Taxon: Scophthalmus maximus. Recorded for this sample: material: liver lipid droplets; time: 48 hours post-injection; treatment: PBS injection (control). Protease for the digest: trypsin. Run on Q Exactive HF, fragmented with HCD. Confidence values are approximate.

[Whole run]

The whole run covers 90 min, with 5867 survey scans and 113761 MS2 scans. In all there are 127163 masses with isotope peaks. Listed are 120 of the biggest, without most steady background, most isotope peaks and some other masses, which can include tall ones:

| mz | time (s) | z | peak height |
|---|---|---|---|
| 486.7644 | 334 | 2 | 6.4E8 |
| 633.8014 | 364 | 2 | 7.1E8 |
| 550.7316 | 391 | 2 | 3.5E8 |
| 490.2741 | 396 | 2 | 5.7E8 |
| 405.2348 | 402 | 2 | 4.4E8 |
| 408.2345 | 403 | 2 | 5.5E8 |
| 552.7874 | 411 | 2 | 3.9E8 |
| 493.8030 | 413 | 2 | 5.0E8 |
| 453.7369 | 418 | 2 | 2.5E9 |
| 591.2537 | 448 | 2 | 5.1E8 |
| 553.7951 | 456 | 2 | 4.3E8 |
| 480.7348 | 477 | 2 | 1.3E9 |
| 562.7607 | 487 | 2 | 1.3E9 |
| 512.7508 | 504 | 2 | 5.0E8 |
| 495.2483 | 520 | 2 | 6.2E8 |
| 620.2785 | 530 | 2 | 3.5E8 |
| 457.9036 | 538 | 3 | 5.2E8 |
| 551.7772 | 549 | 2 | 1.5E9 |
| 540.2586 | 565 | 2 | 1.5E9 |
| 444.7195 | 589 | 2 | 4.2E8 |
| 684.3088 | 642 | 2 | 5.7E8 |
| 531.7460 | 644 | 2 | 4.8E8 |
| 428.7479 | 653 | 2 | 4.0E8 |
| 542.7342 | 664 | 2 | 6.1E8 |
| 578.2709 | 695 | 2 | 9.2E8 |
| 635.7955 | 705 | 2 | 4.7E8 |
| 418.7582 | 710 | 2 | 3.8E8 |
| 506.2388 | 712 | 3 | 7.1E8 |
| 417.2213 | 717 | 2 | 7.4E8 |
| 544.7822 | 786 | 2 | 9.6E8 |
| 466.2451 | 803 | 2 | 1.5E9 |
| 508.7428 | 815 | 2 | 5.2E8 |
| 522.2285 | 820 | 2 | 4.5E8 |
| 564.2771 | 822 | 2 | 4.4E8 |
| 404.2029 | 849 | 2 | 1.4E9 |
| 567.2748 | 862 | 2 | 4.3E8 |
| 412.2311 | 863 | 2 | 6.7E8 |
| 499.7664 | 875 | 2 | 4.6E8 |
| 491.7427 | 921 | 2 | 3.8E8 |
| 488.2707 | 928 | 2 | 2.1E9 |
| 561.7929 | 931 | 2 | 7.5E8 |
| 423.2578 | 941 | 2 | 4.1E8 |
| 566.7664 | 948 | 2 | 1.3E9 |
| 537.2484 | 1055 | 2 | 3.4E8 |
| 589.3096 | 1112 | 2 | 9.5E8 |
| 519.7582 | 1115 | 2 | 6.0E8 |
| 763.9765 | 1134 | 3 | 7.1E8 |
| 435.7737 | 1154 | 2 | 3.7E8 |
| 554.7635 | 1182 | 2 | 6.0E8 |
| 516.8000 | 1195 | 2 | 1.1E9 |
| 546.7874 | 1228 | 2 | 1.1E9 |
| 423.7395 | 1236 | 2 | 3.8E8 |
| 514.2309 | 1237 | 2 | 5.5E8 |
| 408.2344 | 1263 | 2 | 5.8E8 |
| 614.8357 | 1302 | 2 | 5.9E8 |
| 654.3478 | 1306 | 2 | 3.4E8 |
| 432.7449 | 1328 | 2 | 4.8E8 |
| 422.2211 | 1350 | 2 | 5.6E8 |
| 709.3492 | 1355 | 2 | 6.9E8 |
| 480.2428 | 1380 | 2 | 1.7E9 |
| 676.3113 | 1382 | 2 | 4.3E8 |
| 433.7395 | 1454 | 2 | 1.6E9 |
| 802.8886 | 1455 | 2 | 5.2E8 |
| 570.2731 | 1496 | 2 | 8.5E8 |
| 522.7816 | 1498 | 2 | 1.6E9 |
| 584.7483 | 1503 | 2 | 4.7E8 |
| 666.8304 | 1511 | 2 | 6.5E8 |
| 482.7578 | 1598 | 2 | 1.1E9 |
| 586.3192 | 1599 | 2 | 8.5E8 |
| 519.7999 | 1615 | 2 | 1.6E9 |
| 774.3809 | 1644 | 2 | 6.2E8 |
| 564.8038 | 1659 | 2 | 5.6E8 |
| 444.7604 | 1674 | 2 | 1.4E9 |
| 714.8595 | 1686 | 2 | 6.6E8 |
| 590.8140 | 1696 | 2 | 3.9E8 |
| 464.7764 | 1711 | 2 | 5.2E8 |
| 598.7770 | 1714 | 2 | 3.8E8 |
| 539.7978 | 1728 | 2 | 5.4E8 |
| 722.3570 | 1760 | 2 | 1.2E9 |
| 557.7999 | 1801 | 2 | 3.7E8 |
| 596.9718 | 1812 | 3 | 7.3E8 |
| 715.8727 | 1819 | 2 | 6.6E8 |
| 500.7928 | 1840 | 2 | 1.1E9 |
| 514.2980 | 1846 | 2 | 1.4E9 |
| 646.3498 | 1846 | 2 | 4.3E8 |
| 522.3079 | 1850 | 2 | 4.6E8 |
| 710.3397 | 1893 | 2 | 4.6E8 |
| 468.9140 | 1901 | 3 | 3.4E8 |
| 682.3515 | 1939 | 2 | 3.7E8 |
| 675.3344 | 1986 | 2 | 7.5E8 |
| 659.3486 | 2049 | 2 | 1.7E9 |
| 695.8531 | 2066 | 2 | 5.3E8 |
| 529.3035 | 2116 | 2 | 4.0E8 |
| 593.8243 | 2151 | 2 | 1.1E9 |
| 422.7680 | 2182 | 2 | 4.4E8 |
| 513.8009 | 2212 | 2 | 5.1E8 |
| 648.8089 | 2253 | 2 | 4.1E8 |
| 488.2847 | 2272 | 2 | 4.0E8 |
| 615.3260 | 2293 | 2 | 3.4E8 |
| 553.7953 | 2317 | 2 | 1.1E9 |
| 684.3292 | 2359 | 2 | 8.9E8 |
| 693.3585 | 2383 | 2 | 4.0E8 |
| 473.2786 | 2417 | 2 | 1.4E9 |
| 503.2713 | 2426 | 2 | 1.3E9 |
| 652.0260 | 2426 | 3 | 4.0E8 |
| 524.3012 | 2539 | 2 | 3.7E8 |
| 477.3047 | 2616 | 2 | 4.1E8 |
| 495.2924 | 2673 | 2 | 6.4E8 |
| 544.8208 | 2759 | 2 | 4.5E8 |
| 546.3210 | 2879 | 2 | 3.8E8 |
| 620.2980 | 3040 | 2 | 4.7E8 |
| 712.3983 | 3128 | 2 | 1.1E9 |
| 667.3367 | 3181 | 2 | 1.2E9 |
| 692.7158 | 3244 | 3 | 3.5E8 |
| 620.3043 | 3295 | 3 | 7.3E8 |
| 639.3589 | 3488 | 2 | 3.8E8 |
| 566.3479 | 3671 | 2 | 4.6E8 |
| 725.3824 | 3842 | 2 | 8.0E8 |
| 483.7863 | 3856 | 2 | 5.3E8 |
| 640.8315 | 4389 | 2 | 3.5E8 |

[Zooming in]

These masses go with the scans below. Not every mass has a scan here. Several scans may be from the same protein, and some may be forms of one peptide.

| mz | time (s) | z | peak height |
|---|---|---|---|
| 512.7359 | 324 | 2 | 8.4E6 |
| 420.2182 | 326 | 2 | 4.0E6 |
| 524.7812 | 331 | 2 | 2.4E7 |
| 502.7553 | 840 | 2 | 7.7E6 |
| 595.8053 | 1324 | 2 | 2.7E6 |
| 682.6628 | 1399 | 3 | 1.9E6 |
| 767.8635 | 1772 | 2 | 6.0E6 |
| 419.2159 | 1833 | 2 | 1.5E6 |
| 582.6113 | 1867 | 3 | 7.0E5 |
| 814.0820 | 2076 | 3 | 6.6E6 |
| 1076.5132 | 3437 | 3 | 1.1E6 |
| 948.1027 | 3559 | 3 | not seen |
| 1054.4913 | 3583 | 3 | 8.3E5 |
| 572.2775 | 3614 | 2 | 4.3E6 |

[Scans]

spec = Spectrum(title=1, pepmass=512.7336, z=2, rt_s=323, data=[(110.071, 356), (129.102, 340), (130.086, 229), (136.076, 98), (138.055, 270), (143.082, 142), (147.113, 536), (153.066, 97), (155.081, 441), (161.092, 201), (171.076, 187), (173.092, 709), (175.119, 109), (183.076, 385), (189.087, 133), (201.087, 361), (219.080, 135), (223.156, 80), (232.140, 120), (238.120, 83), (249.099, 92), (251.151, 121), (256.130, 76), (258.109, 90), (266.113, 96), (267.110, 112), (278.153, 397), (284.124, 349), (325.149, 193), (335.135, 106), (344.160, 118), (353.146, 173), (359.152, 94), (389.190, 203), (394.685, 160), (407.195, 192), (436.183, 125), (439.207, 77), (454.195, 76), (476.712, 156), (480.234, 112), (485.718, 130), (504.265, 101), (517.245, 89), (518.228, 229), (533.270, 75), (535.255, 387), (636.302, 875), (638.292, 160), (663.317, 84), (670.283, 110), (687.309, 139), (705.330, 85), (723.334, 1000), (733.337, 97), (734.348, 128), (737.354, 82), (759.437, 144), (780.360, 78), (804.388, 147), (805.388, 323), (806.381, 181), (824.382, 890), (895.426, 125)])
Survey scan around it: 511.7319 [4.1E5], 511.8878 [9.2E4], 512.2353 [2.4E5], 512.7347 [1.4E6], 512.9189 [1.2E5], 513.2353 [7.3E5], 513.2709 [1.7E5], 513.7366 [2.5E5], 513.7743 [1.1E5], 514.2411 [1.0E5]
Labelled peaks: 129.102 -> y1-18, 130.086 -> y1-17, 147.113 -> y1, 161.092 -> internal TS-28, 171.076 -> internal TS-18, 173.092 -> a2, 183.076 -> b2-18, 189.087 -> internal TS, 201.087 -> b2, 258.109 -> internal QE, 278.153 -> y2, 284.124 -> b3-18, 389.190 -> y3-18, 407.195 -> y3, 439.207 -> y8-18^2+, 517.245 -> y4-18, 518.228 -> y4-17, 535.255 -> y4, 636.302 -> y5, 705.330 -> y6-18, 723.334 -> y6, 824.382 -> y7, 895.426 -> y8
Sequence: EATSTQEMK, probability 0.99
Protein: Hcy-binding domain-containing protein (F2P81_014125, A0A6A4SN23)

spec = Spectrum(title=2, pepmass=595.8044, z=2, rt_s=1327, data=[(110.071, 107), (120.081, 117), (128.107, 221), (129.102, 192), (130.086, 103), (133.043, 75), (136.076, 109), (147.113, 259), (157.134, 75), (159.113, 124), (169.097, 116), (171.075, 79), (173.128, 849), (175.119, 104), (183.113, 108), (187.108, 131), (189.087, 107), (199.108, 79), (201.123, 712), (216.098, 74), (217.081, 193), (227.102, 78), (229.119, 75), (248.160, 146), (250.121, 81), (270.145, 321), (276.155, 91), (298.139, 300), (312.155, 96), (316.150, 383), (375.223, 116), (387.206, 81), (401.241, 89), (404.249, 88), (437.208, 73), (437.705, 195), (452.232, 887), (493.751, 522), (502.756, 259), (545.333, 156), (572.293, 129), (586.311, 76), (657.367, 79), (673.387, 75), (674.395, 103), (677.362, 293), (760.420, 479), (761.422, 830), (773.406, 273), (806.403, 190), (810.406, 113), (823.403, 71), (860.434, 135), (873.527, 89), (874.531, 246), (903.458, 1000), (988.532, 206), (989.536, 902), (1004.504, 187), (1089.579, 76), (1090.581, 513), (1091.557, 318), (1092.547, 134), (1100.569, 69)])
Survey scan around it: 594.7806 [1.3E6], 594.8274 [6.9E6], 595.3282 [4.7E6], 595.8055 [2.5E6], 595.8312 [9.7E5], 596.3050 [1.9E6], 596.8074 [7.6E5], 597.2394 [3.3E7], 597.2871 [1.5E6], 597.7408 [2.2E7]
Labelled peaks: 129.102 -> y1-18, 130.086 -> y1-17, 147.113 -> y1, 159.113 -> a2, 169.097 -> b2-18, 187.108 -> b2, 248.160 -> y2, 270.145 -> b3-18, 404.249 -> y4, 452.232 -> y8^2+, 493.751 -> y9-18^2+, 502.756 -> y9^2+, 677.362 -> y6, 806.403 -> y7, 903.458 -> y8, 1004.504 -> y9
Sequence: VSTPESWGVTK, probability 0.99
Protein: Hcy-binding domain-containing protein (F2P81_014125, A0A6A4SN23)

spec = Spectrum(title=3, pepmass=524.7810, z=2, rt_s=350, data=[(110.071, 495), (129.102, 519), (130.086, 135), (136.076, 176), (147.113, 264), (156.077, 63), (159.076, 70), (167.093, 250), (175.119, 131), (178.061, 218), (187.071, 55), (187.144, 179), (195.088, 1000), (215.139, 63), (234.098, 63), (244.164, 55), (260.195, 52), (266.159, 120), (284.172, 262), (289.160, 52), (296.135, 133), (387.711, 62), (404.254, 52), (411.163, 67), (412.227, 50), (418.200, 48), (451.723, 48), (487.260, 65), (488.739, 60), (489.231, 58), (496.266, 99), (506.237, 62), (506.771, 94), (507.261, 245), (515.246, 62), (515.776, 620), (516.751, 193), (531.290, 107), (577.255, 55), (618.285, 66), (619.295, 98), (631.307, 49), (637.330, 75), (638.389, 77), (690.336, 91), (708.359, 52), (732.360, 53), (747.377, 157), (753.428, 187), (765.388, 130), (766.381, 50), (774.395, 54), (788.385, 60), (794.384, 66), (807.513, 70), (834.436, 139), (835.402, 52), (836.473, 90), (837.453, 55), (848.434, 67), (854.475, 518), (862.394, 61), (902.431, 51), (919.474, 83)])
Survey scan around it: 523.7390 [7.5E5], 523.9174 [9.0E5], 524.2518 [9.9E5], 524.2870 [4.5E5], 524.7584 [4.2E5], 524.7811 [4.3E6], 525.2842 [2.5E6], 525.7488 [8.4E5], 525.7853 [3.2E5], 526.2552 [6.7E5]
Labelled peaks: 110.071 -> Imm-H, 129.102 -> y1-18, 130.086 -> y1-17, 147.113 -> y1, 167.093 -> a2, 195.088 -> b2, 266.159 -> y2-18, 284.172 -> y2, 296.135 -> b3, 411.163 -> b4, 412.227 -> y3, 451.723 -> b8^2+, 487.260 -> y8-18^2+, 496.266 -> y8^2+, 506.237 -> b5-18, 515.776 -> prec-18^2+, 637.330 -> b6, 638.389 -> y5, 747.377 -> b7-18, 753.428 -> y6, 765.388 -> b7, 836.473 -> y7-18, 837.453 -> y7-17, 854.475 -> y7
Sequence: GHTDLLQHK, probability 0.99
Protein: Hcy-binding domain-containing protein (F2P81_014125, A0A6A4SN23)

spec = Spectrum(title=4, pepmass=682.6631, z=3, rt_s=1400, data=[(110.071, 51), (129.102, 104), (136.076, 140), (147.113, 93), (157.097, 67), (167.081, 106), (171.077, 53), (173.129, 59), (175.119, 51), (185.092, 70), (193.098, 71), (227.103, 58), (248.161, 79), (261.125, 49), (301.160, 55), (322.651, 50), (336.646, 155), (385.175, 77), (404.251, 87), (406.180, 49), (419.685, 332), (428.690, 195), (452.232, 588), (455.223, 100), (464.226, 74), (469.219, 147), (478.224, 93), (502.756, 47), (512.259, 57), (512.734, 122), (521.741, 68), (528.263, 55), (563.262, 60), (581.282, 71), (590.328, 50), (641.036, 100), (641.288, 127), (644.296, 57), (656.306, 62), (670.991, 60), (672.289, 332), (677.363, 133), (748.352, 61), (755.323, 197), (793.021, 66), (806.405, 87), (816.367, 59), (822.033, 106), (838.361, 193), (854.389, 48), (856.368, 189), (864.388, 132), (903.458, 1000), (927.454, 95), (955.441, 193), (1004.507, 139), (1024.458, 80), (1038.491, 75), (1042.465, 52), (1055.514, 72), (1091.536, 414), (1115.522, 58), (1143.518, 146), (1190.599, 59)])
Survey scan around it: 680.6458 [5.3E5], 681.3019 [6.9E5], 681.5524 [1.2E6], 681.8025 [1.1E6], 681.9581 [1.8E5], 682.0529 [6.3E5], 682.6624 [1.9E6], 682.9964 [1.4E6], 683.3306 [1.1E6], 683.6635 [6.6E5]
Against scan 2, the neutral mass is about 855.37 Da heavier. The peaks in common include scan 2's y2, y4, y6, y7, y8, y8^2+, y9 and y9^2+. Shifted by that mass: that scan's b2 to 1042.465 (b10 here).
Labelled peaks: 129.102 -> y1-18, 147.113 -> y1, 157.097 -> internal GV, 167.081 -> internal PS-18, 185.092 -> internal PS, 227.103 -> internal PE, 248.161 -> y2, 301.160 -> b3, 336.646 -> b6^2+, 385.175 -> b7^2+, 404.251 -> y4, 419.685 -> b8-18^2+, 428.690 -> b8^2+, 452.232 -> y8^2+, 469.219 -> b9-18^2+, 478.224 -> b9^2+, 502.756 -> y9^2+, 512.259 -> b5, 512.734 -> b10-18^2+, 521.741 -> b10^2+, 563.262 -> b11-18^2+, 590.328 -> y5, 644.296 -> a6, 656.306 -> internal PESWGV, 672.289 -> b6, 677.363 -> y6, 806.405 -> y7, 816.367 -> y15-17^2+, 838.361 -> b8-18, 856.368 -> b8, 903.458 -> y8, 955.441 -> b9, 1004.507 -> y9, 1024.458 -> b10-18, 1042.465 -> b10, 1091.536 -> y10, 1115.522 -> a11, 1143.518 -> b11, 1190.599 -> y11
Sequence: SGRPNC[Carbamidomethyl]PSVSTPESWGVTK, probability 0.99
Protein: Hcy-binding domain-containing protein (F2P81_014125, A0A6A4SN23)

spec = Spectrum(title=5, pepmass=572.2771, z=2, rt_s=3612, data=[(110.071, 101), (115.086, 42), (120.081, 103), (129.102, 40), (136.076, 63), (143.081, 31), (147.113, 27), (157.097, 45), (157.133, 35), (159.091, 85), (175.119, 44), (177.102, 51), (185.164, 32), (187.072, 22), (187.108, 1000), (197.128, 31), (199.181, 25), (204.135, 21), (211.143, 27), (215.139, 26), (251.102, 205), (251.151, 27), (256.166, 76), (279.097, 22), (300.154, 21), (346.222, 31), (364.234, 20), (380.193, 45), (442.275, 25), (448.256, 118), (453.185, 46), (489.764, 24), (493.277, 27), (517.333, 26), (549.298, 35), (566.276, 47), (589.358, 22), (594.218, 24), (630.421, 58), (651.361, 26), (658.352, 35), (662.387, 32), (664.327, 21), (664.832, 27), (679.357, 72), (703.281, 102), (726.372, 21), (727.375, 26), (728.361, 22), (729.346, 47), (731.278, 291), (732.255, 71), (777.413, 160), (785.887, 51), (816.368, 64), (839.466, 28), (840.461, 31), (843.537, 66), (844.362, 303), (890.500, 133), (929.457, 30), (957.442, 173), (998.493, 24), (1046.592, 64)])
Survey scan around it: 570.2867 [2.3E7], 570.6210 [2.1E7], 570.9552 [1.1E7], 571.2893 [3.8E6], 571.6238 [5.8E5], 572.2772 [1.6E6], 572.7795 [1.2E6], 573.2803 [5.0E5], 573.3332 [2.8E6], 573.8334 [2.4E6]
Labelled peaks: 110.071 -> Imm-H, 136.076 -> Imm-Y, 159.091 -> Imm-W, 187.108 -> y2, 211.143 -> internal LP, 251.102 -> a2, 251.151 -> internal HI, 279.097 -> b2, 364.234 -> internal HIL, 380.193 -> internal EHI, 453.185 -> internal WEH, 493.277 -> internal EHIL, 566.276 -> internal WEHI, 594.218 -> b4, 703.281 -> a5, 731.278 -> b5, 816.368 -> a6, 844.362 -> b6, 929.457 -> a7, 957.442 -> b7
Sequence: DYWEHILPA, probability 0.95
Protein: Hcy-binding domain-containing protein (F2P81_014125, A0A6A4SN23)

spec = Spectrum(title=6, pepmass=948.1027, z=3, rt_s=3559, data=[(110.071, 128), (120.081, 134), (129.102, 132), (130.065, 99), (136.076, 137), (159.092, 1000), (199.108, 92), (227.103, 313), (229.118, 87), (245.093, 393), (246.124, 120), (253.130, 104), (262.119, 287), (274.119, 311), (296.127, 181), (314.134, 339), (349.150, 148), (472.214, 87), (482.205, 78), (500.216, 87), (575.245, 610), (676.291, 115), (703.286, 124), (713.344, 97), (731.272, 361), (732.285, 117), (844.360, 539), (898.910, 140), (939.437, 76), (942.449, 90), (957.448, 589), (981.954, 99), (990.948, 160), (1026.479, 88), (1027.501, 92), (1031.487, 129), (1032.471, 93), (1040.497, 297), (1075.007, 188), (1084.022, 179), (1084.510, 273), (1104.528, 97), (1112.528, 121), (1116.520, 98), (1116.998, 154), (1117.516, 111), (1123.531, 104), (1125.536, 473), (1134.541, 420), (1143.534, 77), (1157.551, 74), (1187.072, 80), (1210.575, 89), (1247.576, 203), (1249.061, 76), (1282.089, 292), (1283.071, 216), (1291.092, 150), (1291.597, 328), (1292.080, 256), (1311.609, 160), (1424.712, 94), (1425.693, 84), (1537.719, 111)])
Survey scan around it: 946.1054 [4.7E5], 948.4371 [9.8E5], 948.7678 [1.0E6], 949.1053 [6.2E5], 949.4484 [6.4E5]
Relative to scan 5, this peptide measures about 1698.75 Da heavier. Recurring here: that scan's b5, b6 and b7.
Labelled peaks: 110.071 -> Imm-H, 136.076 -> Imm-Y, 159.092 -> Imm-W, 199.108 -> internal TP, 227.103 -> internal PE, 246.124 -> internal SW-28, 262.119 -> y2, 274.119 -> internal SW, 314.134 -> internal PES, 349.150 -> y3, 500.216 -> internal PESW, 575.245 -> y5, 676.291 -> y6, 703.286 -> a5, 713.344 -> b12^2+, 731.272 -> b5, 844.360 -> b6, 898.910 -> b15^2+, 939.437 -> b7-18, 957.448 -> b7, 981.954 -> b17-18^2+, 990.948 -> b17^2+, 1031.487 -> b18-18^2+, 1040.497 -> b18^2+, 1075.007 -> b19-18^2+, 1084.022 -> b19^2+, 1116.520 -> y21-17^2+, 1125.536 -> b9, 1134.541 -> b20^2+, 1247.576 -> b22^2+, 1282.089 -> b23-18^2+, 1291.092 -> b23^2+, 1291.597 -> b23^2+ isotope, 1425.693 -> b12
Sequence: DYWEHILPASGRPNC[Carbamidomethyl]PSVSTPESWG, probability 0.99
Protein: Hcy-binding domain-containing protein (F2P81_014125, A0A6A4SN23)

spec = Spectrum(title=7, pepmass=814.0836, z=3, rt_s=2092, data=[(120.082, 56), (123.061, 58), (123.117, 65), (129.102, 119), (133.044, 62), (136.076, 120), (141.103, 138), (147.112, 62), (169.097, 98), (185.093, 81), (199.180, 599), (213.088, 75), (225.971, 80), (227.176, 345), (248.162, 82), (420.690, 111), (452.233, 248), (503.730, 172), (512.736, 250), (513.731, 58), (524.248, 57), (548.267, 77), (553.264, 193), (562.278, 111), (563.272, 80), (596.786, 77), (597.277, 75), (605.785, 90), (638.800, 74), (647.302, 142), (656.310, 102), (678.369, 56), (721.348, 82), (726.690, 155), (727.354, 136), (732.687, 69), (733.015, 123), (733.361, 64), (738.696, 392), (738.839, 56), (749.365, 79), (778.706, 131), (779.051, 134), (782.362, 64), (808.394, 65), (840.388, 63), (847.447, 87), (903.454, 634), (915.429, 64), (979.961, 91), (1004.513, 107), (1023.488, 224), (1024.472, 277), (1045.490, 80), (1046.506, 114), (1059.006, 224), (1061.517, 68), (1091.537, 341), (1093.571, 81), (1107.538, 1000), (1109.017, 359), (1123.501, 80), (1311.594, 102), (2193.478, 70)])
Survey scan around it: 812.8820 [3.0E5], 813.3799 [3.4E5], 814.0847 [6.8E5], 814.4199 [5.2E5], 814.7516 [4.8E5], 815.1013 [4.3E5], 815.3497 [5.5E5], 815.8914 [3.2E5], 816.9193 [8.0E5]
Against scan 4, this peptide measures about 394.26 Da heavier. Recurring here: that scan's y1, y2, y8, y8^2+, y9 and y10.
Labelled peaks: 129.102 -> y1-18, 133.044 -> Imm-C(cam), 141.103 -> internal PA-28, 147.112 -> y1, 169.097 -> internal PA, 185.093 -> internal PS, 199.180 -> a2, 227.176 -> b2, 248.162 -> y2, 452.233 -> y8^2+, 738.696 -> y21^3+, 808.394 -> prec-17^3+, 903.454 -> y8, 979.961 -> y18^2+, 1004.513 -> y9, 1023.488 -> y19^2+, 1059.006 -> y20^2+, 1091.537 -> y10, 1107.538 -> y21^2+
Sequence: ILPASGRPNC[Carbamidomethyl]PSVSTPESWGVTK, probability 0.90
Protein: Hcy-binding domain-containing protein (F2P81_014125, A0A6A4SN23)

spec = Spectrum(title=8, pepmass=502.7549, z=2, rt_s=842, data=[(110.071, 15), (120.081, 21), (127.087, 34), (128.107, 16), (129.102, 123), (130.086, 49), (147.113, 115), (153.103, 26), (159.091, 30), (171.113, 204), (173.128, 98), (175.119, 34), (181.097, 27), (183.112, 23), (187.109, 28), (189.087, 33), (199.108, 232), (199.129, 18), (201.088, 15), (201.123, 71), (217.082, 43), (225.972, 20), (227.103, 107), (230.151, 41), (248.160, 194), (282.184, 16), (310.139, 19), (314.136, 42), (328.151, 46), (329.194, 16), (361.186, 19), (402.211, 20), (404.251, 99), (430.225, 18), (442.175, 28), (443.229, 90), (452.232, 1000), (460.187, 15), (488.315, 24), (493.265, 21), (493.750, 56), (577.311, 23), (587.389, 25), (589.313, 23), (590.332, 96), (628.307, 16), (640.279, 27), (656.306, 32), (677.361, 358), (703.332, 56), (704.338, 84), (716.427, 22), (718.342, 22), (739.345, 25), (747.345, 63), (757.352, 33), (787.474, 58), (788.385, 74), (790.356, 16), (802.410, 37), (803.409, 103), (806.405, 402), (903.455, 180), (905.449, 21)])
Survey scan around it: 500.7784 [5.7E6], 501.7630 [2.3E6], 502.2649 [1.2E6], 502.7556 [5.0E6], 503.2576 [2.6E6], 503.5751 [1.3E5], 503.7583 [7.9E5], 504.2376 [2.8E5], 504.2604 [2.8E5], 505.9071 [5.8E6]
Compared with scan 2, the neutral mass is about 186.10 Da lighter. The peaks in common include scan 2's y1, y2, y4, y6, y7, y8 and y8^2+.
Labelled peaks: 129.102 -> y1-18, 130.086 -> y1-17, 147.113 -> y1, 159.091 -> Imm-W, 171.113 -> a2, 173.128 -> internal VT-28, 181.097 -> b2-18, 183.112 -> internal VT-18, 189.087 -> internal ES-28, 199.108 -> b2, 201.123 -> internal VT, 217.082 -> internal ES, 227.103 -> internal PE, 230.151 -> y2-18, 248.160 -> y2, 310.139 -> b3-18, 314.136 -> internal PES, 328.151 -> b3, 404.251 -> y4, 443.229 -> y8-18^2+, 452.232 -> y8^2+, 493.750 -> prec-18^2+, 590.332 -> y5, 656.306 -> internal PESWGV, 677.361 -> y6, 739.345 -> b7-18, 757.352 -> b7, 806.405 -> y7, 903.455 -> y8
Sequence: TPESWGVTK, probability 0.99
Protein: Hcy-binding domain-containing protein (F2P81_014125, A0A6A4SN23)

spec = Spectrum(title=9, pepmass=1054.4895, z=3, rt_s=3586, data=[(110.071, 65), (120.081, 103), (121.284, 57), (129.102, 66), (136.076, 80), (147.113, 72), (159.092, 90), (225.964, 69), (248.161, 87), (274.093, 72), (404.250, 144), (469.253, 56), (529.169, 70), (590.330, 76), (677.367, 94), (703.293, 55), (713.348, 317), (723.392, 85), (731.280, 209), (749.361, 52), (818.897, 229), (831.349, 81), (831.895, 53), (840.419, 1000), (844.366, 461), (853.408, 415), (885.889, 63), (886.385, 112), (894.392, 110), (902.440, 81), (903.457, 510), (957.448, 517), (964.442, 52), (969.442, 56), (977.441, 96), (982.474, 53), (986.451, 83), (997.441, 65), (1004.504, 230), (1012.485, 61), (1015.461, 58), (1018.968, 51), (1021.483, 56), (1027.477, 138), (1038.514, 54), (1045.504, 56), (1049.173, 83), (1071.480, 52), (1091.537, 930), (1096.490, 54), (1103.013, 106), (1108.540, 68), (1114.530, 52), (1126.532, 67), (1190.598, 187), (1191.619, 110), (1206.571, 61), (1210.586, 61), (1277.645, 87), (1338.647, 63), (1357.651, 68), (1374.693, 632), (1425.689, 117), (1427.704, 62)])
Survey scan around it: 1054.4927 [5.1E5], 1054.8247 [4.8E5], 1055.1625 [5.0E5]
Against scan 6, the neutral mass is about 319.16 Da heavier. Shared peaks include that scan's b5, b6, b7, b12 and b12^2+.
Labelled peaks: 110.071 -> Imm-H, 129.102 -> y1-18, 136.076 -> Imm-Y, 147.113 -> y1, 159.092 -> Imm-W, 248.161 -> y2, 404.250 -> y4, 469.253 -> internal PASGR, 590.330 -> y5, 677.367 -> y6, 713.348 -> b12^2+, 731.280 -> b5, 818.897 -> b14^2+, 844.366 -> b6, 885.889 -> b15-17^2+, 886.385 -> b15-17^2+ isotope, 894.392 -> b15^2+, 903.457 -> y8, 957.448 -> b7, 977.441 -> b17-18^2+, 1004.504 -> y9, 1018.968 -> y19^2+, 1091.537 -> y10, 1103.013 -> y21^2+, 1190.598 -> y11, 1277.645 -> y12, 1357.651 -> y13-17, 1374.693 -> y13, 1425.689 -> b12
Sequence: DYWEHILPASGRPNC[Trioxidation]PSVSTPESWGVTK, probability 0.90
Protein: Hcy-binding domain-containing protein (F2P81_014125, A0A6A4SN23)

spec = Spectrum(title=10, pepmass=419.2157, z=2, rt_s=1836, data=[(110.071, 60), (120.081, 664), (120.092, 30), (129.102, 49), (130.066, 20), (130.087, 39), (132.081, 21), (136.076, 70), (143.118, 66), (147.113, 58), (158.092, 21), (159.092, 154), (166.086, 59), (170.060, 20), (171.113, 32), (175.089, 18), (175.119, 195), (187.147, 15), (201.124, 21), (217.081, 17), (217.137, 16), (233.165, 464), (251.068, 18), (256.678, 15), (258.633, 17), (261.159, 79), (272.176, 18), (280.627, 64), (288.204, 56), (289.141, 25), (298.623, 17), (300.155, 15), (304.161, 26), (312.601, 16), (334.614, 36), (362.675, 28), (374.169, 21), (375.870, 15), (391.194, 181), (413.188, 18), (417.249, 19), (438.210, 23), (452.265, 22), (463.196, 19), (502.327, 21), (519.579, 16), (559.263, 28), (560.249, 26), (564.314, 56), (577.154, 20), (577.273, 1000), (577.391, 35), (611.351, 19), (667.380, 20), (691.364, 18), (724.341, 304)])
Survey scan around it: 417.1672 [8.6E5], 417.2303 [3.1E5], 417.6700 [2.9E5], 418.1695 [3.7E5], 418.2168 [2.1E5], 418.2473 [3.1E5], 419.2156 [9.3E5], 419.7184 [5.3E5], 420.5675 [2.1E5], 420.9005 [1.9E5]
Labelled peaks: no assignments
Sequence: not identified

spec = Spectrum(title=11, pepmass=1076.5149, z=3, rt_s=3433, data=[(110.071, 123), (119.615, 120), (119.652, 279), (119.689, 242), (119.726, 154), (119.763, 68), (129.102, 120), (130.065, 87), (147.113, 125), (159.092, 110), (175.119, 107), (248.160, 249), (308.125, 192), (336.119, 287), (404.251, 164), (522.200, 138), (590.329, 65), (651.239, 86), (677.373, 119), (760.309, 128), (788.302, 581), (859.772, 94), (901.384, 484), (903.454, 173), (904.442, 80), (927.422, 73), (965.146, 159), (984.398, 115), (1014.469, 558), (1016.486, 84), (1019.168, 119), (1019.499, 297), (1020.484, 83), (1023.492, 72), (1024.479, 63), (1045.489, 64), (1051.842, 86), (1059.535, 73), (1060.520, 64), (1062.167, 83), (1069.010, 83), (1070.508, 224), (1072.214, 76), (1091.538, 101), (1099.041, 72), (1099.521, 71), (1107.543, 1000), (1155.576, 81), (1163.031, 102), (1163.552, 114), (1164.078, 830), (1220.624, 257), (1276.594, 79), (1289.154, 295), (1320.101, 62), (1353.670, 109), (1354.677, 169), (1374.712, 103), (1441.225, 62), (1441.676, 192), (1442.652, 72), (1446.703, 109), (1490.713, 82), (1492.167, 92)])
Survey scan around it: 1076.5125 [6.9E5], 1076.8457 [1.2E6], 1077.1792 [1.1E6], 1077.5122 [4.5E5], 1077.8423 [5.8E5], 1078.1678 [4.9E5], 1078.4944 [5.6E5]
Against scan 9, the neutral mass is about 66.08 Da heavier. Recurring here: that scan's y1, y2, y4, y5, y6, y8 and y10. Moved by the same mass, divided by the ion's charge: scan 9's b15^2+ to 927.422.
Labelled peaks: 110.071 -> Imm-H, 129.102 -> y1-18, 147.113 -> y1, 159.092 -> Imm-W, 248.160 -> y2, 308.125 -> a2, 336.119 -> b2, 404.251 -> y4, 522.200 -> b3, 590.329 -> y5, 651.239 -> b4, 677.373 -> y6, 760.309 -> a5, 788.302 -> b5, 901.384 -> b6, 903.454 -> y8, 927.422 -> b15^2+, 1014.469 -> b7, 1019.168 -> y27^3+, 1019.499 -> y27^3+ isotope, 1023.492 -> y19^2+, 1069.010 -> b18^2+, 1070.508 -> prec-18^3+, 1091.538 -> y10, 1107.543 -> y21^2+, 1155.576 -> y22-17^2+, 1163.031 -> b20^2+, 1164.078 -> y22^2+, 1220.624 -> y23^2+, 1289.154 -> y24^2+, 1353.670 -> y25^2+, 1446.703 -> y26^2+
Sequence: [Carbamidomethyl]-DYWEHILPASGRPNC[Carbamidomethyl]PSVSTPESWGVTK, probability 0.60; alternatively D[Carbamidomethyl]YWEHILPASGRPNC[Carbamidomethyl]PSVSTPESWGVTK, probability 0.10
Protein: Hcy-binding domain-containing protein (F2P81_014125, A0A6A4SN23), if the peptide is right

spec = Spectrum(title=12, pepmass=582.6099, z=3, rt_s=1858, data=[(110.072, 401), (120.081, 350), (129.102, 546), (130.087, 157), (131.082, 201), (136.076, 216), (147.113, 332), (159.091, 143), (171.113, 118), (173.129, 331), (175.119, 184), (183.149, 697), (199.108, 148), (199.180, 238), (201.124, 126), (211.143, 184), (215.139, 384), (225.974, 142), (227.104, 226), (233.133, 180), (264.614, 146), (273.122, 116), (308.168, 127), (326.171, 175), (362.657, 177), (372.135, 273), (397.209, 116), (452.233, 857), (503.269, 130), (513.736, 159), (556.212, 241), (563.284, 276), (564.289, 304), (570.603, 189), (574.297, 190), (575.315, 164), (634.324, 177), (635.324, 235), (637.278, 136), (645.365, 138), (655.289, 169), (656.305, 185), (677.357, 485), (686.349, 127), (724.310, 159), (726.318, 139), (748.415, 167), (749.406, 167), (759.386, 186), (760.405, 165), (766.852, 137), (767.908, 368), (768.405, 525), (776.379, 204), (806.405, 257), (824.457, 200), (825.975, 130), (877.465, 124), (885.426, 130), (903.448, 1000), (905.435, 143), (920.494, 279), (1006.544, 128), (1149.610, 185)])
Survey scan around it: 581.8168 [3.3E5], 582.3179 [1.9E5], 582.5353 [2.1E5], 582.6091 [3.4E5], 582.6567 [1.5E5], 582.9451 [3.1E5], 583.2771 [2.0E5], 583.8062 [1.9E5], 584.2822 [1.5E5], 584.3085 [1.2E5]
Compared with scan 4, the neutral mass is about 300.16 Da lighter. Shared peaks include that scan's y1, y6, y7, y8 and y8^2+. Shifted by that mass: that scan's b6 to 372.135 (b3 here), b8 to 556.212 (b5 here), b9 to 655.289 (b6 here).
Labelled peaks: 129.102 -> y1-18, 130.087 -> y1-17, 147.113 -> y1, 159.091 -> Imm-W, 372.135 -> b3, 452.233 -> y8^2+, 556.212 -> b5, 637.278 -> b6-18, 655.289 -> b6, 656.305 -> internal PESWGV, 677.357 -> y6, 724.310 -> b7-18, 806.405 -> y7, 903.448 -> y8
Sequence: PNC[Carbamidomethyl]PSVSTPESWGVTK, probability 0.90
Protein: Hcy-binding domain-containing protein (F2P81_014125, A0A6A4SN23)

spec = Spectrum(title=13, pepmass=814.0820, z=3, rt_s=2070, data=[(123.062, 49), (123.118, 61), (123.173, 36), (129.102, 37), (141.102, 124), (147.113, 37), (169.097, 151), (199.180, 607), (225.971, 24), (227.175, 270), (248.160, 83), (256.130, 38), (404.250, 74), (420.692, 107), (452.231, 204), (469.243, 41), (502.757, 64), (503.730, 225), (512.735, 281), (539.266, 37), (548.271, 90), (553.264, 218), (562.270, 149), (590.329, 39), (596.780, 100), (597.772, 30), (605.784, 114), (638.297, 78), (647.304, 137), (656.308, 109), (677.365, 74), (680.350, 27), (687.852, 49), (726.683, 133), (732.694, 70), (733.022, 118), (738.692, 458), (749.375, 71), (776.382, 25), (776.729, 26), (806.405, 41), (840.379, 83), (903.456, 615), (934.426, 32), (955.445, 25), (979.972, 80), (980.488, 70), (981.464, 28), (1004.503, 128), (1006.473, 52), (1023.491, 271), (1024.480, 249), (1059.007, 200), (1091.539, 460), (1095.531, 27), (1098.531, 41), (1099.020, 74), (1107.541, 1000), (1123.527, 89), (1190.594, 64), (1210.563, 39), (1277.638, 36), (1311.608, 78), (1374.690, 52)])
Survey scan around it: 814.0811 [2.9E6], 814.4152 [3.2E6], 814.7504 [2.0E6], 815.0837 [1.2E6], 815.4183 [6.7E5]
Same precursor as scan 7 and at about the same time. Shared peaks include scan 7's y8^2+, y9, y10, y18^2+, y19^2+, y20^2+, y21^2+ and y21^3+.
Labelled peaks: 129.102 -> y1-18, 141.102 -> internal PA-28, 147.113 -> y1, 169.097 -> internal PA, 199.180 -> a2, 227.175 -> b2, 248.160 -> y2, 256.130 -> internal PAS, 404.250 -> y4, 452.231 -> y8^2+, 502.757 -> y9^2+, 590.329 -> y5, 656.308 -> internal PESWGV, 677.365 -> y6, 687.852 -> y13^2+, 738.692 -> y21^3+, 776.382 -> y22^3+, 806.405 -> y7, 903.456 -> y8, 979.972 -> y18^2+, 1004.503 -> y9, 1023.491 -> y19^2+, 1059.007 -> y20^2+, 1091.539 -> y10, 1098.531 -> y21-18^2+, 1099.020 -> y21-17^2+, 1107.541 -> y21^2+, 1190.594 -> y11, 1277.638 -> y12, 1374.690 -> y13
Sequence: ILPASGRPNC[Carbamidomethyl]PSVSTPESWGVTK, probability 0.99
Protein: Hcy-binding domain-containing protein (F2P81_014125, A0A6A4SN23)

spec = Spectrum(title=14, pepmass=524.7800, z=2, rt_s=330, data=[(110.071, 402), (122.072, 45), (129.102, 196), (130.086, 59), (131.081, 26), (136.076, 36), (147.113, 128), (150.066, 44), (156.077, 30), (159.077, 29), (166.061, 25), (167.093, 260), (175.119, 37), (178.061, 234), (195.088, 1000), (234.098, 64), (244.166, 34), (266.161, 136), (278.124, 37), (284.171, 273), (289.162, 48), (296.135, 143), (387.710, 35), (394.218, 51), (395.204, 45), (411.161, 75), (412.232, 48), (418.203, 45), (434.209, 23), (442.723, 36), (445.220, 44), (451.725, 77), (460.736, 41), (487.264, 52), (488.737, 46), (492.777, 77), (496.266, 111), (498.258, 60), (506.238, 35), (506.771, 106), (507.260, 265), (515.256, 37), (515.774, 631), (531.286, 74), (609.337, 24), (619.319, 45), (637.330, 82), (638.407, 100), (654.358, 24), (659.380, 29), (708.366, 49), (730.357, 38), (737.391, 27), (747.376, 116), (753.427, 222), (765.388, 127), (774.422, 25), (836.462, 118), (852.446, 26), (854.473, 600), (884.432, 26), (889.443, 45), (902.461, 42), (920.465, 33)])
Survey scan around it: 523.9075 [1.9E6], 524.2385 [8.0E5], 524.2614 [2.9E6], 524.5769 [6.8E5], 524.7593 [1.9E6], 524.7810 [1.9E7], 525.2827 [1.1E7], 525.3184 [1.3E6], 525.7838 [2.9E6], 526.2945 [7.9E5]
Same precursor as scan 3 and at about the same time. The peaks in common include that scan's b7, b8^2+, y1, y2, y3, y6, y7 and y8^2+.
Labelled peaks: 110.071 -> Imm-H, 129.102 -> y1-18, 130.086 -> y1-17, 147.113 -> y1, 167.093 -> a2, 195.088 -> b2, 266.161 -> y2-18, 278.124 -> b3-18, 284.171 -> y2, 296.135 -> b3, 394.218 -> y3-18, 395.204 -> y3-17, 411.161 -> b4, 412.232 -> y3, 442.723 -> b8-18^2+, 451.725 -> b8^2+, 487.264 -> y8-18^2+, 496.266 -> y8^2+, 506.238 -> b5-18, 515.774 -> prec-18^2+, 609.337 -> a6, 619.319 -> b6-18, 637.330 -> b6, 737.391 -> a7, 747.376 -> b7-18, 753.427 -> y6, 765.388 -> b7, 836.462 -> y7-18, 854.473 -> y7, 884.432 -> b8-18
Sequence: GHTDLLQHK, probability 0.99
Protein: Hcy-binding domain-containing protein (F2P81_014125, A0A6A4SN23)

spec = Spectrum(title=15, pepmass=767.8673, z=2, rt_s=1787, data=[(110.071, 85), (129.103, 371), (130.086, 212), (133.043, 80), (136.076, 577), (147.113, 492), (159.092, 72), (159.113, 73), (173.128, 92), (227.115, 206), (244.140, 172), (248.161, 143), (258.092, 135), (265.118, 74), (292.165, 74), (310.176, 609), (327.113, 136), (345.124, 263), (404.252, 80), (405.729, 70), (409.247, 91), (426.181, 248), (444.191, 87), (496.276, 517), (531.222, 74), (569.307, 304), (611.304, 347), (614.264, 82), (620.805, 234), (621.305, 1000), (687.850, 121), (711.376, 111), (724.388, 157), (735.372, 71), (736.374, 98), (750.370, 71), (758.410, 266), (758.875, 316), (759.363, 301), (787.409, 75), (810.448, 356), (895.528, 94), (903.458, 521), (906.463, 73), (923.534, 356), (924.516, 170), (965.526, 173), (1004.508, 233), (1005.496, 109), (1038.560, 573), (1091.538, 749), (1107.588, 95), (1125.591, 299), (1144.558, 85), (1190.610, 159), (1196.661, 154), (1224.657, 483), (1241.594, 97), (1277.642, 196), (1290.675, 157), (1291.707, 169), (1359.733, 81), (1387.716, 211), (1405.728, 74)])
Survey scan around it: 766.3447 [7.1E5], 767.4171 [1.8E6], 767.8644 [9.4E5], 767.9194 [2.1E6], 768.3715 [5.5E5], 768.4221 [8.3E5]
Relative to scan 12, this peptide measures about 211.09 Da lighter. Recurring here: that scan's y1 and y8. Moved by the same mass: that scan's b5 to 345.124 (b3 here), b6 to 444.191 (b4 here).
Labelled peaks: 129.103 -> y1-18, 130.086 -> y1-17, 133.043 -> a1, 147.113 -> y1, 159.092 -> Imm-W, 248.161 -> y2, 258.092 -> b2, 327.113 -> b3-18, 345.124 -> b3, 404.252 -> y4, 426.181 -> b4-18, 444.191 -> b4, 531.222 -> b5, 614.264 -> b6-18, 687.850 -> y13^2+, 903.458 -> y8, 1004.508 -> y9, 1091.538 -> y10, 1190.610 -> y11, 1277.642 -> y12
Sequence: C[Carbamidomethyl]PSVSTPESWGVTK, probability 0.99
Protein: Hcy-binding domain-containing protein (F2P81_014125, A0A6A4SN23)

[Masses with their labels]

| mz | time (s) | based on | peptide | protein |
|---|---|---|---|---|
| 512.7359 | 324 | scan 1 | EATSTQEMK | Hcy-binding domain-containing protein (A0A6A4SN23) |
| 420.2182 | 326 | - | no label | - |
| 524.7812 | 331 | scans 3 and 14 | GHTDLLQHK | Hcy-binding domain-containing protein (A0A6A4SN23) |
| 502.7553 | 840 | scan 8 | TPESWGVTK | Hcy-binding domain-containing protein (A0A6A4SN23) |
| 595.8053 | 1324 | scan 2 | VSTPESWGVTK | Hcy-binding domain-containing protein (A0A6A4SN23) |
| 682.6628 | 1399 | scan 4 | SGRPNC[Carbamidomethyl]PSVSTPESWGVTK | Hcy-binding domain-containing protein (A0A6A4SN23) |
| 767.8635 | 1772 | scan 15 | C[Carbamidomethyl]PSVSTPESWGVTK | Hcy-binding domain-containing protein (A0A6A4SN23) |
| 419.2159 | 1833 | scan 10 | no label | - |
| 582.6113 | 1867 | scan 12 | PNC[Carbamidomethyl]PSVSTPESWGVTK | Hcy-binding domain-containing protein (A0A6A4SN23) |
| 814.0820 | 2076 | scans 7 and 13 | ILPASGRPNC[Carbamidomethyl]PSVSTPESWGVTK | Hcy-binding domain-containing protein (A0A6A4SN23) |
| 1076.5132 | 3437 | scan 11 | [Carbamidomethyl]-DYWEHILPASGRPNC[Carbamidomethyl]PSVSTPESWGVTK (uncertain) | Hcy-binding domain-containing protein (A0A6A4SN23), if the peptide is right |
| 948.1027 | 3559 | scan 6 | DYWEHILPASGRPNC[Carbamidomethyl]PSVSTPESWG | Hcy-binding domain-containing protein (A0A6A4SN23) |
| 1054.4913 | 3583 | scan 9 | DYWEHILPASGRPNC[Trioxidation]PSVSTPESWGVTK | Hcy-binding domain-containing protein (A0A6A4SN23) |
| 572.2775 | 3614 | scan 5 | DYWEHILPA | Hcy-binding domain-containing protein (A0A6A4SN23) |

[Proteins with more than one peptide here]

- Scans 1, 2, 3, 4, 5, 6, 7, 8, 9, 12, 13, 14 and 15: 11 peptides of Hcy-binding domain-containing protein (F2P81_014125, A0A6A4SN23). These scans cover residues 384-429 of its 442 residues. Scan 11 may belong here too.